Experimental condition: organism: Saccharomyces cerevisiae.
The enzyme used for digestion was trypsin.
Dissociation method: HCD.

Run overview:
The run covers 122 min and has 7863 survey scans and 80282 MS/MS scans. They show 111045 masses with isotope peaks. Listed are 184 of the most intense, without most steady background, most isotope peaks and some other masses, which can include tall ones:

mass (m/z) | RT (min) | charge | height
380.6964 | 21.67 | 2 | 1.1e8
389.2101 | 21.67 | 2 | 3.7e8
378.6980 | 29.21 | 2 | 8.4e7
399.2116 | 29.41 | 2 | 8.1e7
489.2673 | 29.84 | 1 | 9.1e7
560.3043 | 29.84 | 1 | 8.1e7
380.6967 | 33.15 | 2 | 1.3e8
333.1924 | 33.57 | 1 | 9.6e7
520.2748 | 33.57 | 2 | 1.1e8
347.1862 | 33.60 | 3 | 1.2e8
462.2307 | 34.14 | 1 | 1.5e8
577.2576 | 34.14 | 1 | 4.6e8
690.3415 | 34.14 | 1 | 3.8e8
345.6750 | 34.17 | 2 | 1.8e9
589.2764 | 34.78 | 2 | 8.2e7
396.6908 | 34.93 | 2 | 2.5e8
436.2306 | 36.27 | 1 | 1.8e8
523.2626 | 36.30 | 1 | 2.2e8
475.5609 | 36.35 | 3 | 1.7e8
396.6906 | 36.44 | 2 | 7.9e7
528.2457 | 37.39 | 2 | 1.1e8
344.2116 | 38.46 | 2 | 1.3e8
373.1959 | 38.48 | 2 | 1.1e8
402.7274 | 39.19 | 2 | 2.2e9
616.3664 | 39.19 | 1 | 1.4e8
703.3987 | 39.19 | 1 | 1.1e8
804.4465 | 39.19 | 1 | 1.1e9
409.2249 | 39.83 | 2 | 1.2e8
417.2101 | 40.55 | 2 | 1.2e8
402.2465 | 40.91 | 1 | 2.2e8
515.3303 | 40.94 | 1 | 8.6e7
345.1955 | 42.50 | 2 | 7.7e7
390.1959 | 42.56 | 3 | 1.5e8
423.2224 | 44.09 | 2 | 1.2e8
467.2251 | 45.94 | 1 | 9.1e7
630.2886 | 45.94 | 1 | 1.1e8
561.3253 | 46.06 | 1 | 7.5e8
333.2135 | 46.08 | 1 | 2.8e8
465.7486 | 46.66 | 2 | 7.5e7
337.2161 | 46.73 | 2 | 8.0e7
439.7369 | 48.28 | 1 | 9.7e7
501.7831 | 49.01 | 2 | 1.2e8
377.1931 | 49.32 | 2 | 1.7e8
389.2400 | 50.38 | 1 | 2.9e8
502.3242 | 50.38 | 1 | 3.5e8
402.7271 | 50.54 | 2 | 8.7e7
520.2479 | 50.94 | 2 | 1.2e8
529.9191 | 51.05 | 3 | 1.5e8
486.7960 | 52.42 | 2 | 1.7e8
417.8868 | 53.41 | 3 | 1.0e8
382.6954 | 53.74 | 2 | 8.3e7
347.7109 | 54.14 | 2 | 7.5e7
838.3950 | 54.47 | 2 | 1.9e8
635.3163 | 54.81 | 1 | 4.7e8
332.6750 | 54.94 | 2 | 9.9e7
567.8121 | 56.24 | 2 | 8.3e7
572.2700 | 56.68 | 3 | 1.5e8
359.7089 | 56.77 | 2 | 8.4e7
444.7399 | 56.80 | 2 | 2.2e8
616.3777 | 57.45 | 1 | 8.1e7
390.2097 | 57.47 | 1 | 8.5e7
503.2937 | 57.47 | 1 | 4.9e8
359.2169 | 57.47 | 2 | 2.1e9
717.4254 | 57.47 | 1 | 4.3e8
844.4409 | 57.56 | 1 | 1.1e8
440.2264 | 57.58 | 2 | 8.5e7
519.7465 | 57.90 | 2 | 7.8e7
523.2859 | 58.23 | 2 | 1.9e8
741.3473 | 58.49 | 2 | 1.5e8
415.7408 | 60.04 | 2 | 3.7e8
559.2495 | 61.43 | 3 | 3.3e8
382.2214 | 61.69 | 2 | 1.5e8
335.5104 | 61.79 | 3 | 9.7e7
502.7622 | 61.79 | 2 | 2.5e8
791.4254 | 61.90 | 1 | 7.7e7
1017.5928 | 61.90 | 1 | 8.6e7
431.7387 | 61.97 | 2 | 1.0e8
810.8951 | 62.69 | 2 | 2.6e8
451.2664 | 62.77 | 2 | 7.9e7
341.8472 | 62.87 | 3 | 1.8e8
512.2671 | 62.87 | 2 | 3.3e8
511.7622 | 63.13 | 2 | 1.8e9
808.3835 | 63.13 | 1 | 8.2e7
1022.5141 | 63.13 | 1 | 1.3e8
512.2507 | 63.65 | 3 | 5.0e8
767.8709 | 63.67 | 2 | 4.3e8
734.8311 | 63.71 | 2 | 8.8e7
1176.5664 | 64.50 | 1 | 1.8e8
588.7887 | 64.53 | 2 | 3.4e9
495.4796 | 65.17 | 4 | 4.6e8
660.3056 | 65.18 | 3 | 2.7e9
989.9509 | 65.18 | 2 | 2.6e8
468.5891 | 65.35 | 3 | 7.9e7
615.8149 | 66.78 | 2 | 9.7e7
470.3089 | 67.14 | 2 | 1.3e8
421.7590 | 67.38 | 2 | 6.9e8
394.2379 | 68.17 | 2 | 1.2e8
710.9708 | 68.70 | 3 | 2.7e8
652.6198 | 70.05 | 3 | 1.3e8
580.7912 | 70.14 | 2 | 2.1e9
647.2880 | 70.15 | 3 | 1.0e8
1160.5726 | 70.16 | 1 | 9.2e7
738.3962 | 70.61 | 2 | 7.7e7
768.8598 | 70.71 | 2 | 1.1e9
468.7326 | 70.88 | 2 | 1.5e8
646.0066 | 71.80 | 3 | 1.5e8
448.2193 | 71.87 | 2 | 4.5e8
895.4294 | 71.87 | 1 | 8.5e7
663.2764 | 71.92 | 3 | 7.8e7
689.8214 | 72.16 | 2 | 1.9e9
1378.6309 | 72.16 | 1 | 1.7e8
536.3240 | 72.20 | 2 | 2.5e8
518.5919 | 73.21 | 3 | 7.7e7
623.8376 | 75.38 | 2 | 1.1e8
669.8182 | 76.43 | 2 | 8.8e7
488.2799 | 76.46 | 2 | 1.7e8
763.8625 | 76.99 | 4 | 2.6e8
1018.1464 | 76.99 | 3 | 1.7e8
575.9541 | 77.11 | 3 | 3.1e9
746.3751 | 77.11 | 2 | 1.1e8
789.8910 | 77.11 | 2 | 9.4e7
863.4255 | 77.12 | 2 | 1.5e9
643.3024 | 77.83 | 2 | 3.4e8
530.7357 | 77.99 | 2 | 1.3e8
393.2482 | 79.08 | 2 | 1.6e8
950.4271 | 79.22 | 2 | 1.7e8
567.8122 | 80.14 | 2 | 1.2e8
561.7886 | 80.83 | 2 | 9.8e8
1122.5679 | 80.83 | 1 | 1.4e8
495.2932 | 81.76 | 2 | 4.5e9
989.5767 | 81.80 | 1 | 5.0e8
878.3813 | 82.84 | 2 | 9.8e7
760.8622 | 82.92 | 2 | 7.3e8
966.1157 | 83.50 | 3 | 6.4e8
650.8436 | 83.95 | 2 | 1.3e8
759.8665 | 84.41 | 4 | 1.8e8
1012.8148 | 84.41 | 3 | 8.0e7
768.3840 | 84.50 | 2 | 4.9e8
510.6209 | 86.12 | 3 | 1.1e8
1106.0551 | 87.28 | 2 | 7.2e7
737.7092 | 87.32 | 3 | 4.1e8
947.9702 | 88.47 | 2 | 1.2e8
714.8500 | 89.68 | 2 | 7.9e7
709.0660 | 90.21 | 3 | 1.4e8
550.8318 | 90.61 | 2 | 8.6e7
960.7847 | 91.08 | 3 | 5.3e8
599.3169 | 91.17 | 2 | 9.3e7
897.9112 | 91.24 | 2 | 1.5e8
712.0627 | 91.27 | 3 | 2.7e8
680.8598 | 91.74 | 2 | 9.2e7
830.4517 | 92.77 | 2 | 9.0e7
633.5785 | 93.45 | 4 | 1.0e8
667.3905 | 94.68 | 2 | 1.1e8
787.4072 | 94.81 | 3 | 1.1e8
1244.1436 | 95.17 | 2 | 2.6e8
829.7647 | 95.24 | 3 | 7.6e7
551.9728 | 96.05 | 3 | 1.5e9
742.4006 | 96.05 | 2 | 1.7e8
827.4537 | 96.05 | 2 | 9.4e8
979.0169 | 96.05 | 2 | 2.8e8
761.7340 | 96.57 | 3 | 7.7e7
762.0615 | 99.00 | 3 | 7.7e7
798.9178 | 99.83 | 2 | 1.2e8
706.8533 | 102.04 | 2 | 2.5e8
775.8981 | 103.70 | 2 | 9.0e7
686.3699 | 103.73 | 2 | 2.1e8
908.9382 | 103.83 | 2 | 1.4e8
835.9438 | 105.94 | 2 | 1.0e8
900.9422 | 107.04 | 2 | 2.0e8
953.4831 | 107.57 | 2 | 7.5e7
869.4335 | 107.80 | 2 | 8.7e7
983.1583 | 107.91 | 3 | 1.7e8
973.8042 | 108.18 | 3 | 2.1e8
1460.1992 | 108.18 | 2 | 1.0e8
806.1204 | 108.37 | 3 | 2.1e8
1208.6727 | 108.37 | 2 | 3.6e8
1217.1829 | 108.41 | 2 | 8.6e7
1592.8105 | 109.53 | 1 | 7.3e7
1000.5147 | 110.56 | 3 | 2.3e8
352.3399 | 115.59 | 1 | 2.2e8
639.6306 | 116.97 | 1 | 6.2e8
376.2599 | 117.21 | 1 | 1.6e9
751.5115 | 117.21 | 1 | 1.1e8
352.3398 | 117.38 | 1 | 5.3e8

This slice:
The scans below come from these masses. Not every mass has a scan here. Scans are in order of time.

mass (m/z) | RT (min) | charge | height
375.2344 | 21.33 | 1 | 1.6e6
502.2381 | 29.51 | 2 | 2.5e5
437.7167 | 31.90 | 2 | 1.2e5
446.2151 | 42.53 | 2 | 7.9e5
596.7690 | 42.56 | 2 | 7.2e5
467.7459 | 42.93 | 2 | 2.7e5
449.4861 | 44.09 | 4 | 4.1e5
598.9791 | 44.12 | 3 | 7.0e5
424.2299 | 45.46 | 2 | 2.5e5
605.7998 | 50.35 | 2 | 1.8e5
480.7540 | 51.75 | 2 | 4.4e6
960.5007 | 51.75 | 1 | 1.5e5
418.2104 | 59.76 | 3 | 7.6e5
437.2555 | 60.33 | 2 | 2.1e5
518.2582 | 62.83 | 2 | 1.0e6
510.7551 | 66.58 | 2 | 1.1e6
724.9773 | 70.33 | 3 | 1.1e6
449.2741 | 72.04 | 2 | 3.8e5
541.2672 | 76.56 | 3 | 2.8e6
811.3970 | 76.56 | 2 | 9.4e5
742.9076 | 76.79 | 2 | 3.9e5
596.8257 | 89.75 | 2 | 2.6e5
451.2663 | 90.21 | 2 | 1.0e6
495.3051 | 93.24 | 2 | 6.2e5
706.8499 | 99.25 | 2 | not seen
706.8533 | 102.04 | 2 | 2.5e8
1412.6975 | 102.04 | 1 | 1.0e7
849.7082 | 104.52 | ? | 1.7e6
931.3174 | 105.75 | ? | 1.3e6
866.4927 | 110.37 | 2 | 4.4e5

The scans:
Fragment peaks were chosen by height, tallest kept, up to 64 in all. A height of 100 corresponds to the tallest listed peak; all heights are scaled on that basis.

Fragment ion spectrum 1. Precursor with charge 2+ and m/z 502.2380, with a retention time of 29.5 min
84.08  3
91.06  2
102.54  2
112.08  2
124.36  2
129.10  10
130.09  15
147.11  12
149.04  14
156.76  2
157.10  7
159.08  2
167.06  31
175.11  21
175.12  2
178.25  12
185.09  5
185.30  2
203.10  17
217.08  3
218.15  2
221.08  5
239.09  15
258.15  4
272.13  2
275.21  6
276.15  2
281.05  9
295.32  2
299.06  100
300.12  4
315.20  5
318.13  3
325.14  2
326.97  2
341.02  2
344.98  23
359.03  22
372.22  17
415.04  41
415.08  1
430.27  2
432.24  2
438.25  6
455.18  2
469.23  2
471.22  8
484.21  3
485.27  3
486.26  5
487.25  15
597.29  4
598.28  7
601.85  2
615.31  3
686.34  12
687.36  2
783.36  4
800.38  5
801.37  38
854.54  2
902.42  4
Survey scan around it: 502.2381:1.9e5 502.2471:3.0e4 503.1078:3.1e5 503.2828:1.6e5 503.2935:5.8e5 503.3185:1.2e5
Proposed sequence: TTDAQN(deam)GPAK
Estimated probability: 99%
Assignments: 84.08 K-NH3 immonium, 129.10 y1-H2O, 130.09 y1-NH3, 147.11 y1, 175.11 a2, 185.09 b2-H2O, 203.10 b2, 218.15 y2, 300.12 b3-H2O, 315.20 y3, 318.13 b3, 372.22 y4, 487.25 y5, 598.28 y6-NH3, 615.31 y6, 686.34 y7, 783.36 y8-H2O, 801.37 y8, 902.42 y9

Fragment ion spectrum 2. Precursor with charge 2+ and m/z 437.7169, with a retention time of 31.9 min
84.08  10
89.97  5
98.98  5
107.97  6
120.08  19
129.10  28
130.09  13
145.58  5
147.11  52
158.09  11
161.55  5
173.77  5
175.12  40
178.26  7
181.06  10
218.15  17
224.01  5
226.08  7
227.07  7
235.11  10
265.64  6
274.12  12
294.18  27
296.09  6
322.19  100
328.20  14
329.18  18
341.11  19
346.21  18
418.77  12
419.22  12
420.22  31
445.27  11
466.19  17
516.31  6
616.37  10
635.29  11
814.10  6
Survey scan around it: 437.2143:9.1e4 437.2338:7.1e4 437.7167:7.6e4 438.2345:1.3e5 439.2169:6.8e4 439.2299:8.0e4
Proposed sequence: EDNAVQAK
Estimated probability: 95%
Assignments: 84.08 K-NH3 immonium, 129.10 y1-H2O, 130.09 y1-NH3, 147.11 y1, 218.15 y2, 227.07 b2-H2O, 328.20 y3-H2O, 329.18 y3-NH3, 341.11 b3-H2O, 346.21 y3, 445.27 y4, 516.31 y5

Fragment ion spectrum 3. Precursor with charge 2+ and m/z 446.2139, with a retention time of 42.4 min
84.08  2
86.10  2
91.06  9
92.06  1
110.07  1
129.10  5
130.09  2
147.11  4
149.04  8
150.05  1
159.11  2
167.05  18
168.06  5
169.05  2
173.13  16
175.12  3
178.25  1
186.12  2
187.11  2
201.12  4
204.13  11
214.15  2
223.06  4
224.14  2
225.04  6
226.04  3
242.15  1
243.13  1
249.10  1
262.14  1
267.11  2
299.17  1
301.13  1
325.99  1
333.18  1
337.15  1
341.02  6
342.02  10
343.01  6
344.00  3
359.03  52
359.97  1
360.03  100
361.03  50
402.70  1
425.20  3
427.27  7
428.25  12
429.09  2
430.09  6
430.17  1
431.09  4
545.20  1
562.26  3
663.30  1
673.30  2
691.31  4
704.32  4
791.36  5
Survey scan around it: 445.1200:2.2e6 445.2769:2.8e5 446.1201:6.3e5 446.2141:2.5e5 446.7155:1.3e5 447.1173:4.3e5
Proposed sequence: SLEHYDK
Estimated probability: 90%
Assignments: 84.08 K-NH3 immonium, 86.10 L/I immonium, 110.07 H immonium, 129.10 y1-H2O, 130.09 y1-NH3, 147.11 y1, 173.13 a2, 201.12 b2, 262.14 y2, 337.15 y5-H2O^2, 402.70 y6^2, 425.20 y3, 562.26 y4, 673.30 y5-H2O, 691.31 y5

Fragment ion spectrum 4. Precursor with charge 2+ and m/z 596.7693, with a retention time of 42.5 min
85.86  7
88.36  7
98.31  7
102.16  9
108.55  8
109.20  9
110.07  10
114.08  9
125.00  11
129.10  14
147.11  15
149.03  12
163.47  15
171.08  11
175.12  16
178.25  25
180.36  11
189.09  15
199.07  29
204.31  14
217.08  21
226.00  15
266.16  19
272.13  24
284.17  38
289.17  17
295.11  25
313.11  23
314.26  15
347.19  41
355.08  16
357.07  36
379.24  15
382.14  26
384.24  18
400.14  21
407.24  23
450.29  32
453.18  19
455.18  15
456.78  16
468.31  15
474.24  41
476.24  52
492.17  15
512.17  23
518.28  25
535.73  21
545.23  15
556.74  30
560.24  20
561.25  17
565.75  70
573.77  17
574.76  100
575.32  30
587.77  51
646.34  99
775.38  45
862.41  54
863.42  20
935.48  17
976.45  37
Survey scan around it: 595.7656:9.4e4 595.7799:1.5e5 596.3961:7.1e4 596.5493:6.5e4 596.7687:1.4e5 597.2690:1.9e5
Proposed sequence: ESNSEAVEAEK
Estimated probability: 99%
Assignments: 129.10 y1-H2O, 147.11 y1, 189.09 a2, 199.07 b2-H2O, 217.08 b2, 313.11 b3-H2O, 347.19 y3, 400.14 b4-H2O, 476.24 y4, 587.77 p-H2O^2, 646.34 y6, 775.38 y7, 862.41 y8, 976.45 y9

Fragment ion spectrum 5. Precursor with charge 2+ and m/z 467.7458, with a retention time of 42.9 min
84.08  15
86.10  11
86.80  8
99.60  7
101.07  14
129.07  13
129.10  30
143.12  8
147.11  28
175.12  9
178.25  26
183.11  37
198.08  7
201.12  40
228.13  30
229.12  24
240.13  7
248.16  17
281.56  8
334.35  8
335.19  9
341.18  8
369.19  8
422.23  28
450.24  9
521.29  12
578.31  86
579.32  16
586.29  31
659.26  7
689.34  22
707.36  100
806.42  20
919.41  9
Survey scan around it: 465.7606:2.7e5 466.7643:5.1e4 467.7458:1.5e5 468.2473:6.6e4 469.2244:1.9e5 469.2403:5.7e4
Proposed sequence: GAVEGVSSTK
Estimated probability: 99%
Assignments: 84.08 K-NH3 immonium, 101.07 a2, 129.07 b2, 129.10 y1-H2O, 147.11 y1, 201.12 internal VE-CO, 228.13 b3, 229.12 internal VE, 248.16 y2, 335.19 y3, 422.23 y4, 521.29 y5, 578.31 y6, 689.34 y7-H2O, 707.36 y7, 806.42 y8

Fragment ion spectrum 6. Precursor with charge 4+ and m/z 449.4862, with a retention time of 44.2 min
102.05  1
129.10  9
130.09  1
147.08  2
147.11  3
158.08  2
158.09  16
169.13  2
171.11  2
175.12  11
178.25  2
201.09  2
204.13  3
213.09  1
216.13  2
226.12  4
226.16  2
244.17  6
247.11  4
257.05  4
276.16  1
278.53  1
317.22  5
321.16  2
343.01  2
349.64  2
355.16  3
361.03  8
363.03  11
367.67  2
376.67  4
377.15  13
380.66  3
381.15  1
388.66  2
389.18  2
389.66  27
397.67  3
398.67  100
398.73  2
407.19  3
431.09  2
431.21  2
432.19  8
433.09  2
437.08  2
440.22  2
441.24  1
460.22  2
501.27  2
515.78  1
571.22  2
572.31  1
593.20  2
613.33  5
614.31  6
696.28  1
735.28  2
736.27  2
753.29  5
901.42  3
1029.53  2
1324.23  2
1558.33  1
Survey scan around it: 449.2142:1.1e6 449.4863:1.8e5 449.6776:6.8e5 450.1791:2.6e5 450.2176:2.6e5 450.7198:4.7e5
Proposed sequence: SKPQEPVKAEEAEQPK
Estimated probability: 90%
Assignments: 102.05 E immonium, 129.10 y1-H2O, 130.09 y1-NH3, 147.11 y1, 216.13 b2, 226.16 y2-H2O, 244.17 y2, 501.27 y4, 572.31 y5, 613.33 y11^2, 901.42 y8, 1029.53 y9

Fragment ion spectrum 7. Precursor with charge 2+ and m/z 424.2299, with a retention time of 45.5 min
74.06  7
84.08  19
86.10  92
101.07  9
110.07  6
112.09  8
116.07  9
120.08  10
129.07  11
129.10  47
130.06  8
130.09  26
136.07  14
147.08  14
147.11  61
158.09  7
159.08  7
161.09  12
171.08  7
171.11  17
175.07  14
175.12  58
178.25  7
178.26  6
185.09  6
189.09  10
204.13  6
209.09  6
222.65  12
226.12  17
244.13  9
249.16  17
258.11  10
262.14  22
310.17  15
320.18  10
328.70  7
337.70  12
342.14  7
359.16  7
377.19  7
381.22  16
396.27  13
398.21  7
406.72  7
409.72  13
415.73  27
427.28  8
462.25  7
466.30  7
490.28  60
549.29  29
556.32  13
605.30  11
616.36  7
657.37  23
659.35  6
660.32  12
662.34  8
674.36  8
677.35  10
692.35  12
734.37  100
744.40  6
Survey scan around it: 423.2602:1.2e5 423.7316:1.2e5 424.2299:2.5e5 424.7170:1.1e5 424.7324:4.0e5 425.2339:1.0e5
Proposed sequence: IGQSSIDK
Estimated probability: 99%
Assignments: 84.08 K-NH3 immonium, 86.10 L/I immonium, 101.07 Q immonium, 129.10 y1-H2O, 130.09 y1-NH3, 147.11 y1, 171.11 b2, 244.13 y2-H2O, 262.14 y2, 462.25 y4, 549.29 y5, 660.32 y6-NH3, 677.35 y6, 734.37 y7

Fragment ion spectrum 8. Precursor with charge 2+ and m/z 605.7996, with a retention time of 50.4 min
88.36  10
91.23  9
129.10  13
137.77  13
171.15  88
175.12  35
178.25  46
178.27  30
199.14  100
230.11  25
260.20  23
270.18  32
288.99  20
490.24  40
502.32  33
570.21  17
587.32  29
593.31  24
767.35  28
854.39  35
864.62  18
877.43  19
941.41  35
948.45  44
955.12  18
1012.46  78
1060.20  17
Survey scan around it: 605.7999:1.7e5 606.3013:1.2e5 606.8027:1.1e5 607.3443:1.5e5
Proposed sequence: VVASSC[+71.0371]ATM[+15.9949]VR
Estimated probability: 90%
Assignments: 171.15 a2, 175.12 y1, 199.14 b2, 270.18 b3, 593.31 y5, 767.35 y6, 854.39 y7, 941.41 y8, 948.45 y9-CH4SO, 1012.46 y9

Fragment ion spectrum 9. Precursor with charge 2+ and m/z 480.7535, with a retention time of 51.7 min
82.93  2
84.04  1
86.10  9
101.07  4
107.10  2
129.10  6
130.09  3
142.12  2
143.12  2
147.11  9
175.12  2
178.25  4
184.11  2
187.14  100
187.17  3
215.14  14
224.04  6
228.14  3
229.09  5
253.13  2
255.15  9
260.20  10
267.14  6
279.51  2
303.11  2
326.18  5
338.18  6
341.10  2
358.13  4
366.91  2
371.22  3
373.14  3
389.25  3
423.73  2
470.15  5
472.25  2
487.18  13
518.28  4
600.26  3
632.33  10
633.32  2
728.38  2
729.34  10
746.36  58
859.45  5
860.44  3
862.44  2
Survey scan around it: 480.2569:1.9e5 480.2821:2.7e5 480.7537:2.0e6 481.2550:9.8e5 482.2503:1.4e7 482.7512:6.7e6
Proposed sequence: TLNNEEIK
Estimated probability: 99%
Assignments: 84.04 E-H2O immonium, 86.10 L/I immonium, 129.10 y1-H2O, 130.09 y1-NH3, 147.11 y1, 187.14 a2, 215.14 b2, 228.14 internal LN, 229.09 internal NN, 260.20 y2, 358.13 internal NNE, 371.22 y3-H2O, 373.14 internal NEE, 487.18 internal NNEE, 518.28 y4, 729.34 y6-NH3, 746.36 y6, 859.45 y7

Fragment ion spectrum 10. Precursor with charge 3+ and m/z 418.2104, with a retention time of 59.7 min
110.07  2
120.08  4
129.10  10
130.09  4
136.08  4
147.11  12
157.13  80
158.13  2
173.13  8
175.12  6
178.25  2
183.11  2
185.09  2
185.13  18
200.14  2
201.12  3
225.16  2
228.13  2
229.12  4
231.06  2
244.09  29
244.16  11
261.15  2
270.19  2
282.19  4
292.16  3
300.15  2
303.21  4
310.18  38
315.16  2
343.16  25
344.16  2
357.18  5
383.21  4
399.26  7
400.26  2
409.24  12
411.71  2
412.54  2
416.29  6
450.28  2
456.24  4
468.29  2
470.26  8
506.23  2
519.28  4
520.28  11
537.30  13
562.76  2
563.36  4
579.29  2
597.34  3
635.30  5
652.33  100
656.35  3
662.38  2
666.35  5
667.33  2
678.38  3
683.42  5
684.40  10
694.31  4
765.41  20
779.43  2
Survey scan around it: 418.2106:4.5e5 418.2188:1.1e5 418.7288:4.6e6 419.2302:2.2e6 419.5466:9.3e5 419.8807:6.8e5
Proposed sequence: KDDDTDFLKR
Estimated probability: 90%
Assignments: 120.08 F immonium, 175.12 y1, 200.14 y3-NH3^2, 282.19 y4^2, 303.21 y2, 412.54 p-NH3^3, 416.29 y3, 562.76 y9^2, 563.36 y4, 678.38 y5, 779.43 y6

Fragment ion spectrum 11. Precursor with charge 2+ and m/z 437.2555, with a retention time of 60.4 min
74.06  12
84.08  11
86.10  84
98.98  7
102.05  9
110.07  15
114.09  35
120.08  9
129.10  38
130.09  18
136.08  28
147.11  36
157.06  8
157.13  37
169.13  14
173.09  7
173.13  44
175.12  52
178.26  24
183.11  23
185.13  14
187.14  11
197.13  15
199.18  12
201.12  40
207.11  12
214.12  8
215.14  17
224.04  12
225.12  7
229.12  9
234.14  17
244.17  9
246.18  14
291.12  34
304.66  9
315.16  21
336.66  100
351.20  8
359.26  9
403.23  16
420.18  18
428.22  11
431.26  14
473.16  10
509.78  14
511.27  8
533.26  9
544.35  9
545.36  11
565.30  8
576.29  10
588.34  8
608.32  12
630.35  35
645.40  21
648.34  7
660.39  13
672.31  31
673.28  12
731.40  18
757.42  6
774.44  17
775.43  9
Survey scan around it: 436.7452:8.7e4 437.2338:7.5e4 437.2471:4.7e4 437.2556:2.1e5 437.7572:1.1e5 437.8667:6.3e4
Proposed sequence: VNDSVLVK
Estimated probability: 90%
Assignments: 84.08 K-NH3 immonium, 86.10 L/I immonium, 129.10 y1-H2O, 130.09 y1-NH3, 147.11 y1, 214.12 b2, 246.18 y2, 359.26 y3, 545.36 y5, 660.39 y6, 774.44 y7

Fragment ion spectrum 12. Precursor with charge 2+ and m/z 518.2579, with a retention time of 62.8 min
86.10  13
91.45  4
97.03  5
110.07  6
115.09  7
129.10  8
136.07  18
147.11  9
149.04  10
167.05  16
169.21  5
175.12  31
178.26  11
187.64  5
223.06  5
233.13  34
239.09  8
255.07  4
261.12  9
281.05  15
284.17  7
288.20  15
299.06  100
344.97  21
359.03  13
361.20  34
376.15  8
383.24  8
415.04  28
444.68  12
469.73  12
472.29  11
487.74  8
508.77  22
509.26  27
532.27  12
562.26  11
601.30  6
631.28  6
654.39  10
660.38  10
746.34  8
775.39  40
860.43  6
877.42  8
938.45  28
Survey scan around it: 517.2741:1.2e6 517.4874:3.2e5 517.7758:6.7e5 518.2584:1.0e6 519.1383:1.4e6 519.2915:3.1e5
Proposed sequence: PYDKDEIR
Estimated probability: 99%
Assignments: 86.10 L/I immonium, 136.07 Y immonium, 175.12 y1, 233.13 a2, 261.12 b2, 288.20 y2, 376.15 b3, 469.73 y7^2, 509.26 p-H2O^2, 532.27 y4, 660.38 y5, 775.39 y6, 938.45 y7

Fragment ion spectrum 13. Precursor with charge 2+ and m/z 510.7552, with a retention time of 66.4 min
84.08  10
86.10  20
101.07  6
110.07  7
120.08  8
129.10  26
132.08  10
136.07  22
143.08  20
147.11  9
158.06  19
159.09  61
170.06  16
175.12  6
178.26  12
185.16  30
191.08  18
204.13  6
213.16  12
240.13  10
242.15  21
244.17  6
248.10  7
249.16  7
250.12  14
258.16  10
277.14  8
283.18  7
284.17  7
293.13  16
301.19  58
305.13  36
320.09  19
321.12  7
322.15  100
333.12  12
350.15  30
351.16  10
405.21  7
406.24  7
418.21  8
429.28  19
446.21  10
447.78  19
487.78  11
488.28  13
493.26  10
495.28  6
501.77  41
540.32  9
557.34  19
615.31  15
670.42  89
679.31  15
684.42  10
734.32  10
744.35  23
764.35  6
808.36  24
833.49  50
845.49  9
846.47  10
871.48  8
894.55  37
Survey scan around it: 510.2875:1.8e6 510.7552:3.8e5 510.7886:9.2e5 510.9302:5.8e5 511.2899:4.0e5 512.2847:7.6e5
Proposed sequence: VLEELDM(ox)R
Estimated probability: 95%
Assignments: 86.10 L/I immonium, 175.12 y1, 185.16 a2, 213.16 b2, 258.16 y2-CH4SO, 305.13 y2-NH3, 322.15 y2, 615.31 y5-CH4SO, 679.31 y5, 744.35 y6-CH4SO, 808.36 y6

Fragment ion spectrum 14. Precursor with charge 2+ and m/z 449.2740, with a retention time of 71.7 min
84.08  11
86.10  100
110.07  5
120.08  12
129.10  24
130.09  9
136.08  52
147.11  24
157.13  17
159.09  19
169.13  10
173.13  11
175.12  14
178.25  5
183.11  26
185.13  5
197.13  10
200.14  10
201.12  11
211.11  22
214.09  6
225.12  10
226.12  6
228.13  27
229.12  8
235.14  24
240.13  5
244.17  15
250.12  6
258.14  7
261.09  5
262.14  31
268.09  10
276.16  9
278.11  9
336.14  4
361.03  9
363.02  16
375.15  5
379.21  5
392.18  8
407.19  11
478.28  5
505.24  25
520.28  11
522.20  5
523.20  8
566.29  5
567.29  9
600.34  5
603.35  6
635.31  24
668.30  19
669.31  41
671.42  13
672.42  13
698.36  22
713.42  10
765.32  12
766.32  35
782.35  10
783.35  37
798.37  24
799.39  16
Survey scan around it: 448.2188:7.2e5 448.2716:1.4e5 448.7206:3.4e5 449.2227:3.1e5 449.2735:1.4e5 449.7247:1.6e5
Proposed sequence: ALLIQDPK
Estimated probability: 95%
Assignments: 84.08 K-NH3 immonium, 86.10 L/I immonium, 129.10 y1-H2O, 130.09 y1-NH3, 147.11 y1, 157.13 a2, 185.13 b2, 244.17 y2, 600.34 y5, 713.42 y6
Probable co-eluting peptide: VTGYVGFR (2+), giving 175.12 y1, 201.12 b2, 258.14 b3, 379.21 y3, 478.28 y4, 698.36 y6

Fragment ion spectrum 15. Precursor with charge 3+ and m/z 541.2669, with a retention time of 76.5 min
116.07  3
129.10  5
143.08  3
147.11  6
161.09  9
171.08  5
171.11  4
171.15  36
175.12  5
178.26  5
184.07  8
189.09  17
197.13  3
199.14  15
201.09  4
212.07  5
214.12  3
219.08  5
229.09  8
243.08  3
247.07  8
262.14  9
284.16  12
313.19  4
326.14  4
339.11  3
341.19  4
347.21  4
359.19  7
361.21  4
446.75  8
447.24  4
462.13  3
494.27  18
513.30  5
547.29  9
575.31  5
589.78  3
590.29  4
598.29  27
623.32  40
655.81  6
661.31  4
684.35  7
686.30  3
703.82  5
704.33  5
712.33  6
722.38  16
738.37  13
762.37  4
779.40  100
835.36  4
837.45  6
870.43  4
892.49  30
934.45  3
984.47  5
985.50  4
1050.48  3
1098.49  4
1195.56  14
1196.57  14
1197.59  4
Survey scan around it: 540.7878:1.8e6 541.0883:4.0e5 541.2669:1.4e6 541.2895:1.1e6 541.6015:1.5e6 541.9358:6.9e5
Proposed sequence: VVNNPNNWHWVDK
Estimated probability: 99%
Assignments: 147.11 y1, 171.15 a2, 199.14 b2, 262.14 y2, 313.19 b3, 326.14 internal NNP, 361.21 y3, 547.29 y4, 589.78 y9-NH3^2, 598.29 y9^2, 684.35 y5, 703.82 y11-NH3^2, 712.33 y11^2, 835.36 internal PNNWHW, 870.43 y6, 984.47 y7, 1195.56 y9, 1196.57 y9 isotope

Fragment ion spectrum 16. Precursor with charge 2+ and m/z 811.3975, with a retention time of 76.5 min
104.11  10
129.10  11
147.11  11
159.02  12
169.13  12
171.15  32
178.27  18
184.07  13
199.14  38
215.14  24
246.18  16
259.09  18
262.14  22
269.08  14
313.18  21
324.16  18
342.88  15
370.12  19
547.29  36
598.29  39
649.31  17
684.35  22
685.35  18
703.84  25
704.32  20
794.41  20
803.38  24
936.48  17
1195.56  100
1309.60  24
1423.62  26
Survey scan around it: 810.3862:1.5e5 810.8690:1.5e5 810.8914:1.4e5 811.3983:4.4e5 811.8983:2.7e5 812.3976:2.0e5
Same neutral mass as scan 15, at another charge and at about the same time. Shared peaks include scan 15's b2, b3, y1, y2, y4, y5, y9 and y9^2.
Proposed sequence: VVNNPNNWHWVDK
Estimated probability: 99%
Assignments: 129.10 y1-H2O, 147.11 y1, 171.15 a2, 199.14 b2, 262.14 y2, 313.18 b3, 547.29 y4, 598.29 y9^2, 684.35 y5, 1195.56 y9, 1309.60 y10, 1423.62 y11

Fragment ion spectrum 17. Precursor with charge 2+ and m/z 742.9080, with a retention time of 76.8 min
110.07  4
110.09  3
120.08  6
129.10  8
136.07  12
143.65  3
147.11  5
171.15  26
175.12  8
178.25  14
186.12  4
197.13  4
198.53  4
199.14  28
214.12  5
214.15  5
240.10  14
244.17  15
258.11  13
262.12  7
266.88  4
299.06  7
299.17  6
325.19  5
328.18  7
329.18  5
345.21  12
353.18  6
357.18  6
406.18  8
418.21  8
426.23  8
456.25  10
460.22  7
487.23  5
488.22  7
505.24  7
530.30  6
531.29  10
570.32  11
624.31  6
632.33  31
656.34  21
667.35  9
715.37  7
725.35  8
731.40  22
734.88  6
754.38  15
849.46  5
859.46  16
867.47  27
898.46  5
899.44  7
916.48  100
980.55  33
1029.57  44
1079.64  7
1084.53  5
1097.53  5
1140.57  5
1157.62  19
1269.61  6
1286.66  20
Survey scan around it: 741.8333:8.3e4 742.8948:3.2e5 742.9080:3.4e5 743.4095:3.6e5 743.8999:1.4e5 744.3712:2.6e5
Proposed sequence: VVEQLGQVTLNER
Estimated probability: 99%
Assignments: 171.15 a2, 175.12 y1, 199.14 b2, 240.10 internal EQ-H2O, 258.11 internal EQ, 299.17 internal QLG, 328.18 b3, 329.18 internal QVT, 357.18 internal VEQ, 418.21 y3, 456.25 b4, 531.29 y4, 632.33 y5, 731.40 y6, 859.46 y7, 916.48 y8, 1029.57 y9, 1157.62 y10, 1286.66 y11

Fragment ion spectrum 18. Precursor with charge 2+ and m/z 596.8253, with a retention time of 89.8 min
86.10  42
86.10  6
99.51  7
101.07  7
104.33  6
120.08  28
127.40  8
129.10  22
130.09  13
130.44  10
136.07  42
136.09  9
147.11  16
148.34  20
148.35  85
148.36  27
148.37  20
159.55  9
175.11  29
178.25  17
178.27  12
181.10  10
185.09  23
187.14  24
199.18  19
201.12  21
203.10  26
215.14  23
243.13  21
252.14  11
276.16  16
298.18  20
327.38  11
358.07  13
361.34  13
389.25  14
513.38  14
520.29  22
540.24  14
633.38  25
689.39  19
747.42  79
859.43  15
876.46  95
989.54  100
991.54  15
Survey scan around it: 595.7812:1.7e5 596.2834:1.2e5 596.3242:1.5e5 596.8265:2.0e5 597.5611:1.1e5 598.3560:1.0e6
Proposed sequence: TTLENLMITR as its M+1 isotope
Estimated probability: 99%
Assignments: 86.10 L/I immonium, 175.11 a2, 185.09 b2-H2O, 187.14 internal TL-CO, 203.10 b2, 215.14 internal TL, 243.13 internal LE, 276.16 y2, 298.18 b3-H2O, 389.25 y3, 520.29 y4, 633.38 y5, 747.42 y6, 859.43 y7-NH3, 876.46 y7, 989.54 y8

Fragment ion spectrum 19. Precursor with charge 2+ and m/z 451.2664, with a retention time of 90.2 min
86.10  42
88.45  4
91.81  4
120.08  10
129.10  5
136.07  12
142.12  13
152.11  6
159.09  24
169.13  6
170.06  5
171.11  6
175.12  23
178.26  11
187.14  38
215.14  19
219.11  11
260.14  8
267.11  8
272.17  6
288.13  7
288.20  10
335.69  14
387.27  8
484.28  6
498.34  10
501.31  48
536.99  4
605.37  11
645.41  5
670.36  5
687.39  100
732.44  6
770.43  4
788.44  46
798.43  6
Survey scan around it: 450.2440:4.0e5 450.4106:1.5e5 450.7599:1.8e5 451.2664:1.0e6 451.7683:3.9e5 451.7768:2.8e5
Proposed sequence: LTWNVLR
Estimated probability: 99%
Assignments: 86.10 L/I immonium, 159.09 W immonium, 175.12 y1, 187.14 a2, 215.14 b2, 260.14 internal TW-CO, 288.13 internal TW, 288.20 y2, 335.69 y5-NH3^2, 387.27 y3, 501.31 y4, 670.36 y5-NH3, 687.39 y5, 770.43 y6-H2O, 788.44 y6

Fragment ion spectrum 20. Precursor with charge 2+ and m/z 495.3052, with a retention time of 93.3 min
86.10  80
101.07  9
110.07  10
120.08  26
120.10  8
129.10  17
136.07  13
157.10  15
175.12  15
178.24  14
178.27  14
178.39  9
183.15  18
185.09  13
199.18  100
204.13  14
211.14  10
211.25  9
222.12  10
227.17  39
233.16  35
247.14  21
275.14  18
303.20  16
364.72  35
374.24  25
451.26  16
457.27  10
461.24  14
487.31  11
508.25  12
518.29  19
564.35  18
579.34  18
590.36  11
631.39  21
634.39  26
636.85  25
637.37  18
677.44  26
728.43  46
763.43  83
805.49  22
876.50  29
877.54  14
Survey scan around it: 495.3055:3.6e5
Proposed sequence: ILEFIAVGK
Estimated probability: 99%
Assignments: 86.10 L/I immonium, 120.08 F immonium, 129.10 y1-H2O, 157.10 internal VG, 199.18 a2, 204.13 y2, 227.17 b2, 303.20 y3, 374.24 y4, 461.24 internal EFIA, 487.31 y5, 634.39 y6, 763.43 y7, 876.50 y8

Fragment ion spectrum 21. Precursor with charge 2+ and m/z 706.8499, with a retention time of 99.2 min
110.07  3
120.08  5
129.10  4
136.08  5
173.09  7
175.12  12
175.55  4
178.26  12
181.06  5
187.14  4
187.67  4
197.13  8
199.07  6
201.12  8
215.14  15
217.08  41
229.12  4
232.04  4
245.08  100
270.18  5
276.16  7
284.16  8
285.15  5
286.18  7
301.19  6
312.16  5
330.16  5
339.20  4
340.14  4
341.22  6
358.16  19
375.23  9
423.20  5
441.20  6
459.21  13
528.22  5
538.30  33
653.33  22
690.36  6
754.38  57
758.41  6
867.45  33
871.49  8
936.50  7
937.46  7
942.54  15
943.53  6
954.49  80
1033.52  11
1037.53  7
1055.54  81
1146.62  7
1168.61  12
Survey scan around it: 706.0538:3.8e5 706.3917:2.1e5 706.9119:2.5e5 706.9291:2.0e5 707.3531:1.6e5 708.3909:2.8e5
Proposed sequence: DELTSLTDYVTR
Estimated probability: 99%
Assignments: 136.08 Y immonium, 175.12 y1, 187.14 internal LT-CO, 197.13 internal LT-H2O, 201.12 internal SL, 215.14 internal LT, 217.08 a2, 245.08 b2, 276.16 y2, 330.16 a3, 358.16 b3, 375.23 y3, 441.20 b4-H2O, 459.21 b4, 538.30 y4, 653.33 y5, 754.38 y6, 867.45 y7, 937.46 y8-NH3, 954.49 y8, 1037.53 y9-H2O, 1055.54 y9, 1168.61 y10

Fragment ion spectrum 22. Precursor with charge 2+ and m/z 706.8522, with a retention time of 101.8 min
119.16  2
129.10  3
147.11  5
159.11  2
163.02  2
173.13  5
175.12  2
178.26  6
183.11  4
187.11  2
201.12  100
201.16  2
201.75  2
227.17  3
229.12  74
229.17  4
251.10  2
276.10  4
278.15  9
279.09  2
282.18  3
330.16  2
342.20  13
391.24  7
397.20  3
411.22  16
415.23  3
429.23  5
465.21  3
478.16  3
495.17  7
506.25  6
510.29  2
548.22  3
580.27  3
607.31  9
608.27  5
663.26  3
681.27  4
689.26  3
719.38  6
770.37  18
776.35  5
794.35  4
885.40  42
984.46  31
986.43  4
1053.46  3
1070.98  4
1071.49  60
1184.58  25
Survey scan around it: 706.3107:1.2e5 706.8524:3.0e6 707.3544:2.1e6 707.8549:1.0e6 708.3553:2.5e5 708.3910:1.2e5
Proposed sequence: DILSVDYTDIMK
Estimated probability: 99%
Assignments: 129.10 y1-H2O, 147.11 y1, 159.11 internal SV-CO, 187.11 internal SV, 201.12 a2, 227.17 internal IL, 229.12 b2, 251.10 internal DY-CO, 278.15 y2, 279.09 internal DY, 330.16 internal TDI, 342.20 b3, 391.24 y3, 411.22 b4-H2O, 429.23 b4, 495.17 internal DYTD, 506.25 y4, 510.29 b5-H2O, 607.31 y5, 770.37 y6, 885.40 y7, 984.46 y8, 1071.49 y9, 1184.58 y10

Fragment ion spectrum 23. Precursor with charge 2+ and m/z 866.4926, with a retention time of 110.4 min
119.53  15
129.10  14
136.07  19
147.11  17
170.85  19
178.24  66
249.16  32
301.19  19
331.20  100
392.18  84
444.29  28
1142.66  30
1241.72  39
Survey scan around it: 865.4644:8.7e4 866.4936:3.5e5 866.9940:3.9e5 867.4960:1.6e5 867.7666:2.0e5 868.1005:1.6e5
Proposed sequence: LYDVVELTELIIPSK
Estimated probability: 90%
Assignments: 129.10 y1-H2O, 136.07 Y immonium, 249.16 a2, 331.20 y3, 392.18 b3, 444.29 y4, 1142.66 y10, 1241.72 y11

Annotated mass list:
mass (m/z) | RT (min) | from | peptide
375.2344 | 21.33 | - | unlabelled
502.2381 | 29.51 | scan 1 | TTDAQN(deam)GPAK
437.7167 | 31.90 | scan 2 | EDNAVQAK
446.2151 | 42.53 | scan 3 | SLEHYDK
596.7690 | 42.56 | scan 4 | ESNSEAVEAEK
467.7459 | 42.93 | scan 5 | GAVEGVSSTK
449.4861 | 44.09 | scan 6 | SKPQEPVKAEEAEQPK
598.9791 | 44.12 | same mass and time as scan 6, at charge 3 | SKPQEPVKAEEAEQPK
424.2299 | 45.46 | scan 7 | IGQSSIDK
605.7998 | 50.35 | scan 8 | VVASSC[+71.0371]ATM[+15.9949]VR
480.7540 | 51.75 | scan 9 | TLNNEEIK
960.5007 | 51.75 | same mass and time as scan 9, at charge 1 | TLNNEEIK
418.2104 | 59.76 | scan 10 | KDDDTDFLKR
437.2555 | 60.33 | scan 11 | VNDSVLVK
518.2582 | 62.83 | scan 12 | PYDKDEIR
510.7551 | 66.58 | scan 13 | VLEELDM(ox)R
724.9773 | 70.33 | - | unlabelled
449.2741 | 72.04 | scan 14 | ALLIQDPK
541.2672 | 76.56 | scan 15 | VVNNPNNWHWVDK
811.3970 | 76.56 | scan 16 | VVNNPNNWHWVDK
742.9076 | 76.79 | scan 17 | VVEQLGQVTLNER
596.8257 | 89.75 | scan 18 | TTLENLMITR as its M+1 isotope
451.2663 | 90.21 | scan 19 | LTWNVLR
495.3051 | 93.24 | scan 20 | ILEFIAVGK
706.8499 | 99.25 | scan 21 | DELTSLTDYVTR
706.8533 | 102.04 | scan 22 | DILSVDYTDIMK
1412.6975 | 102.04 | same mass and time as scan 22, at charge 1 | DILSVDYTDIMK
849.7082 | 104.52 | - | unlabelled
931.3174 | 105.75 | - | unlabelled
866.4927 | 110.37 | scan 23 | LYDVVELTELIIPSK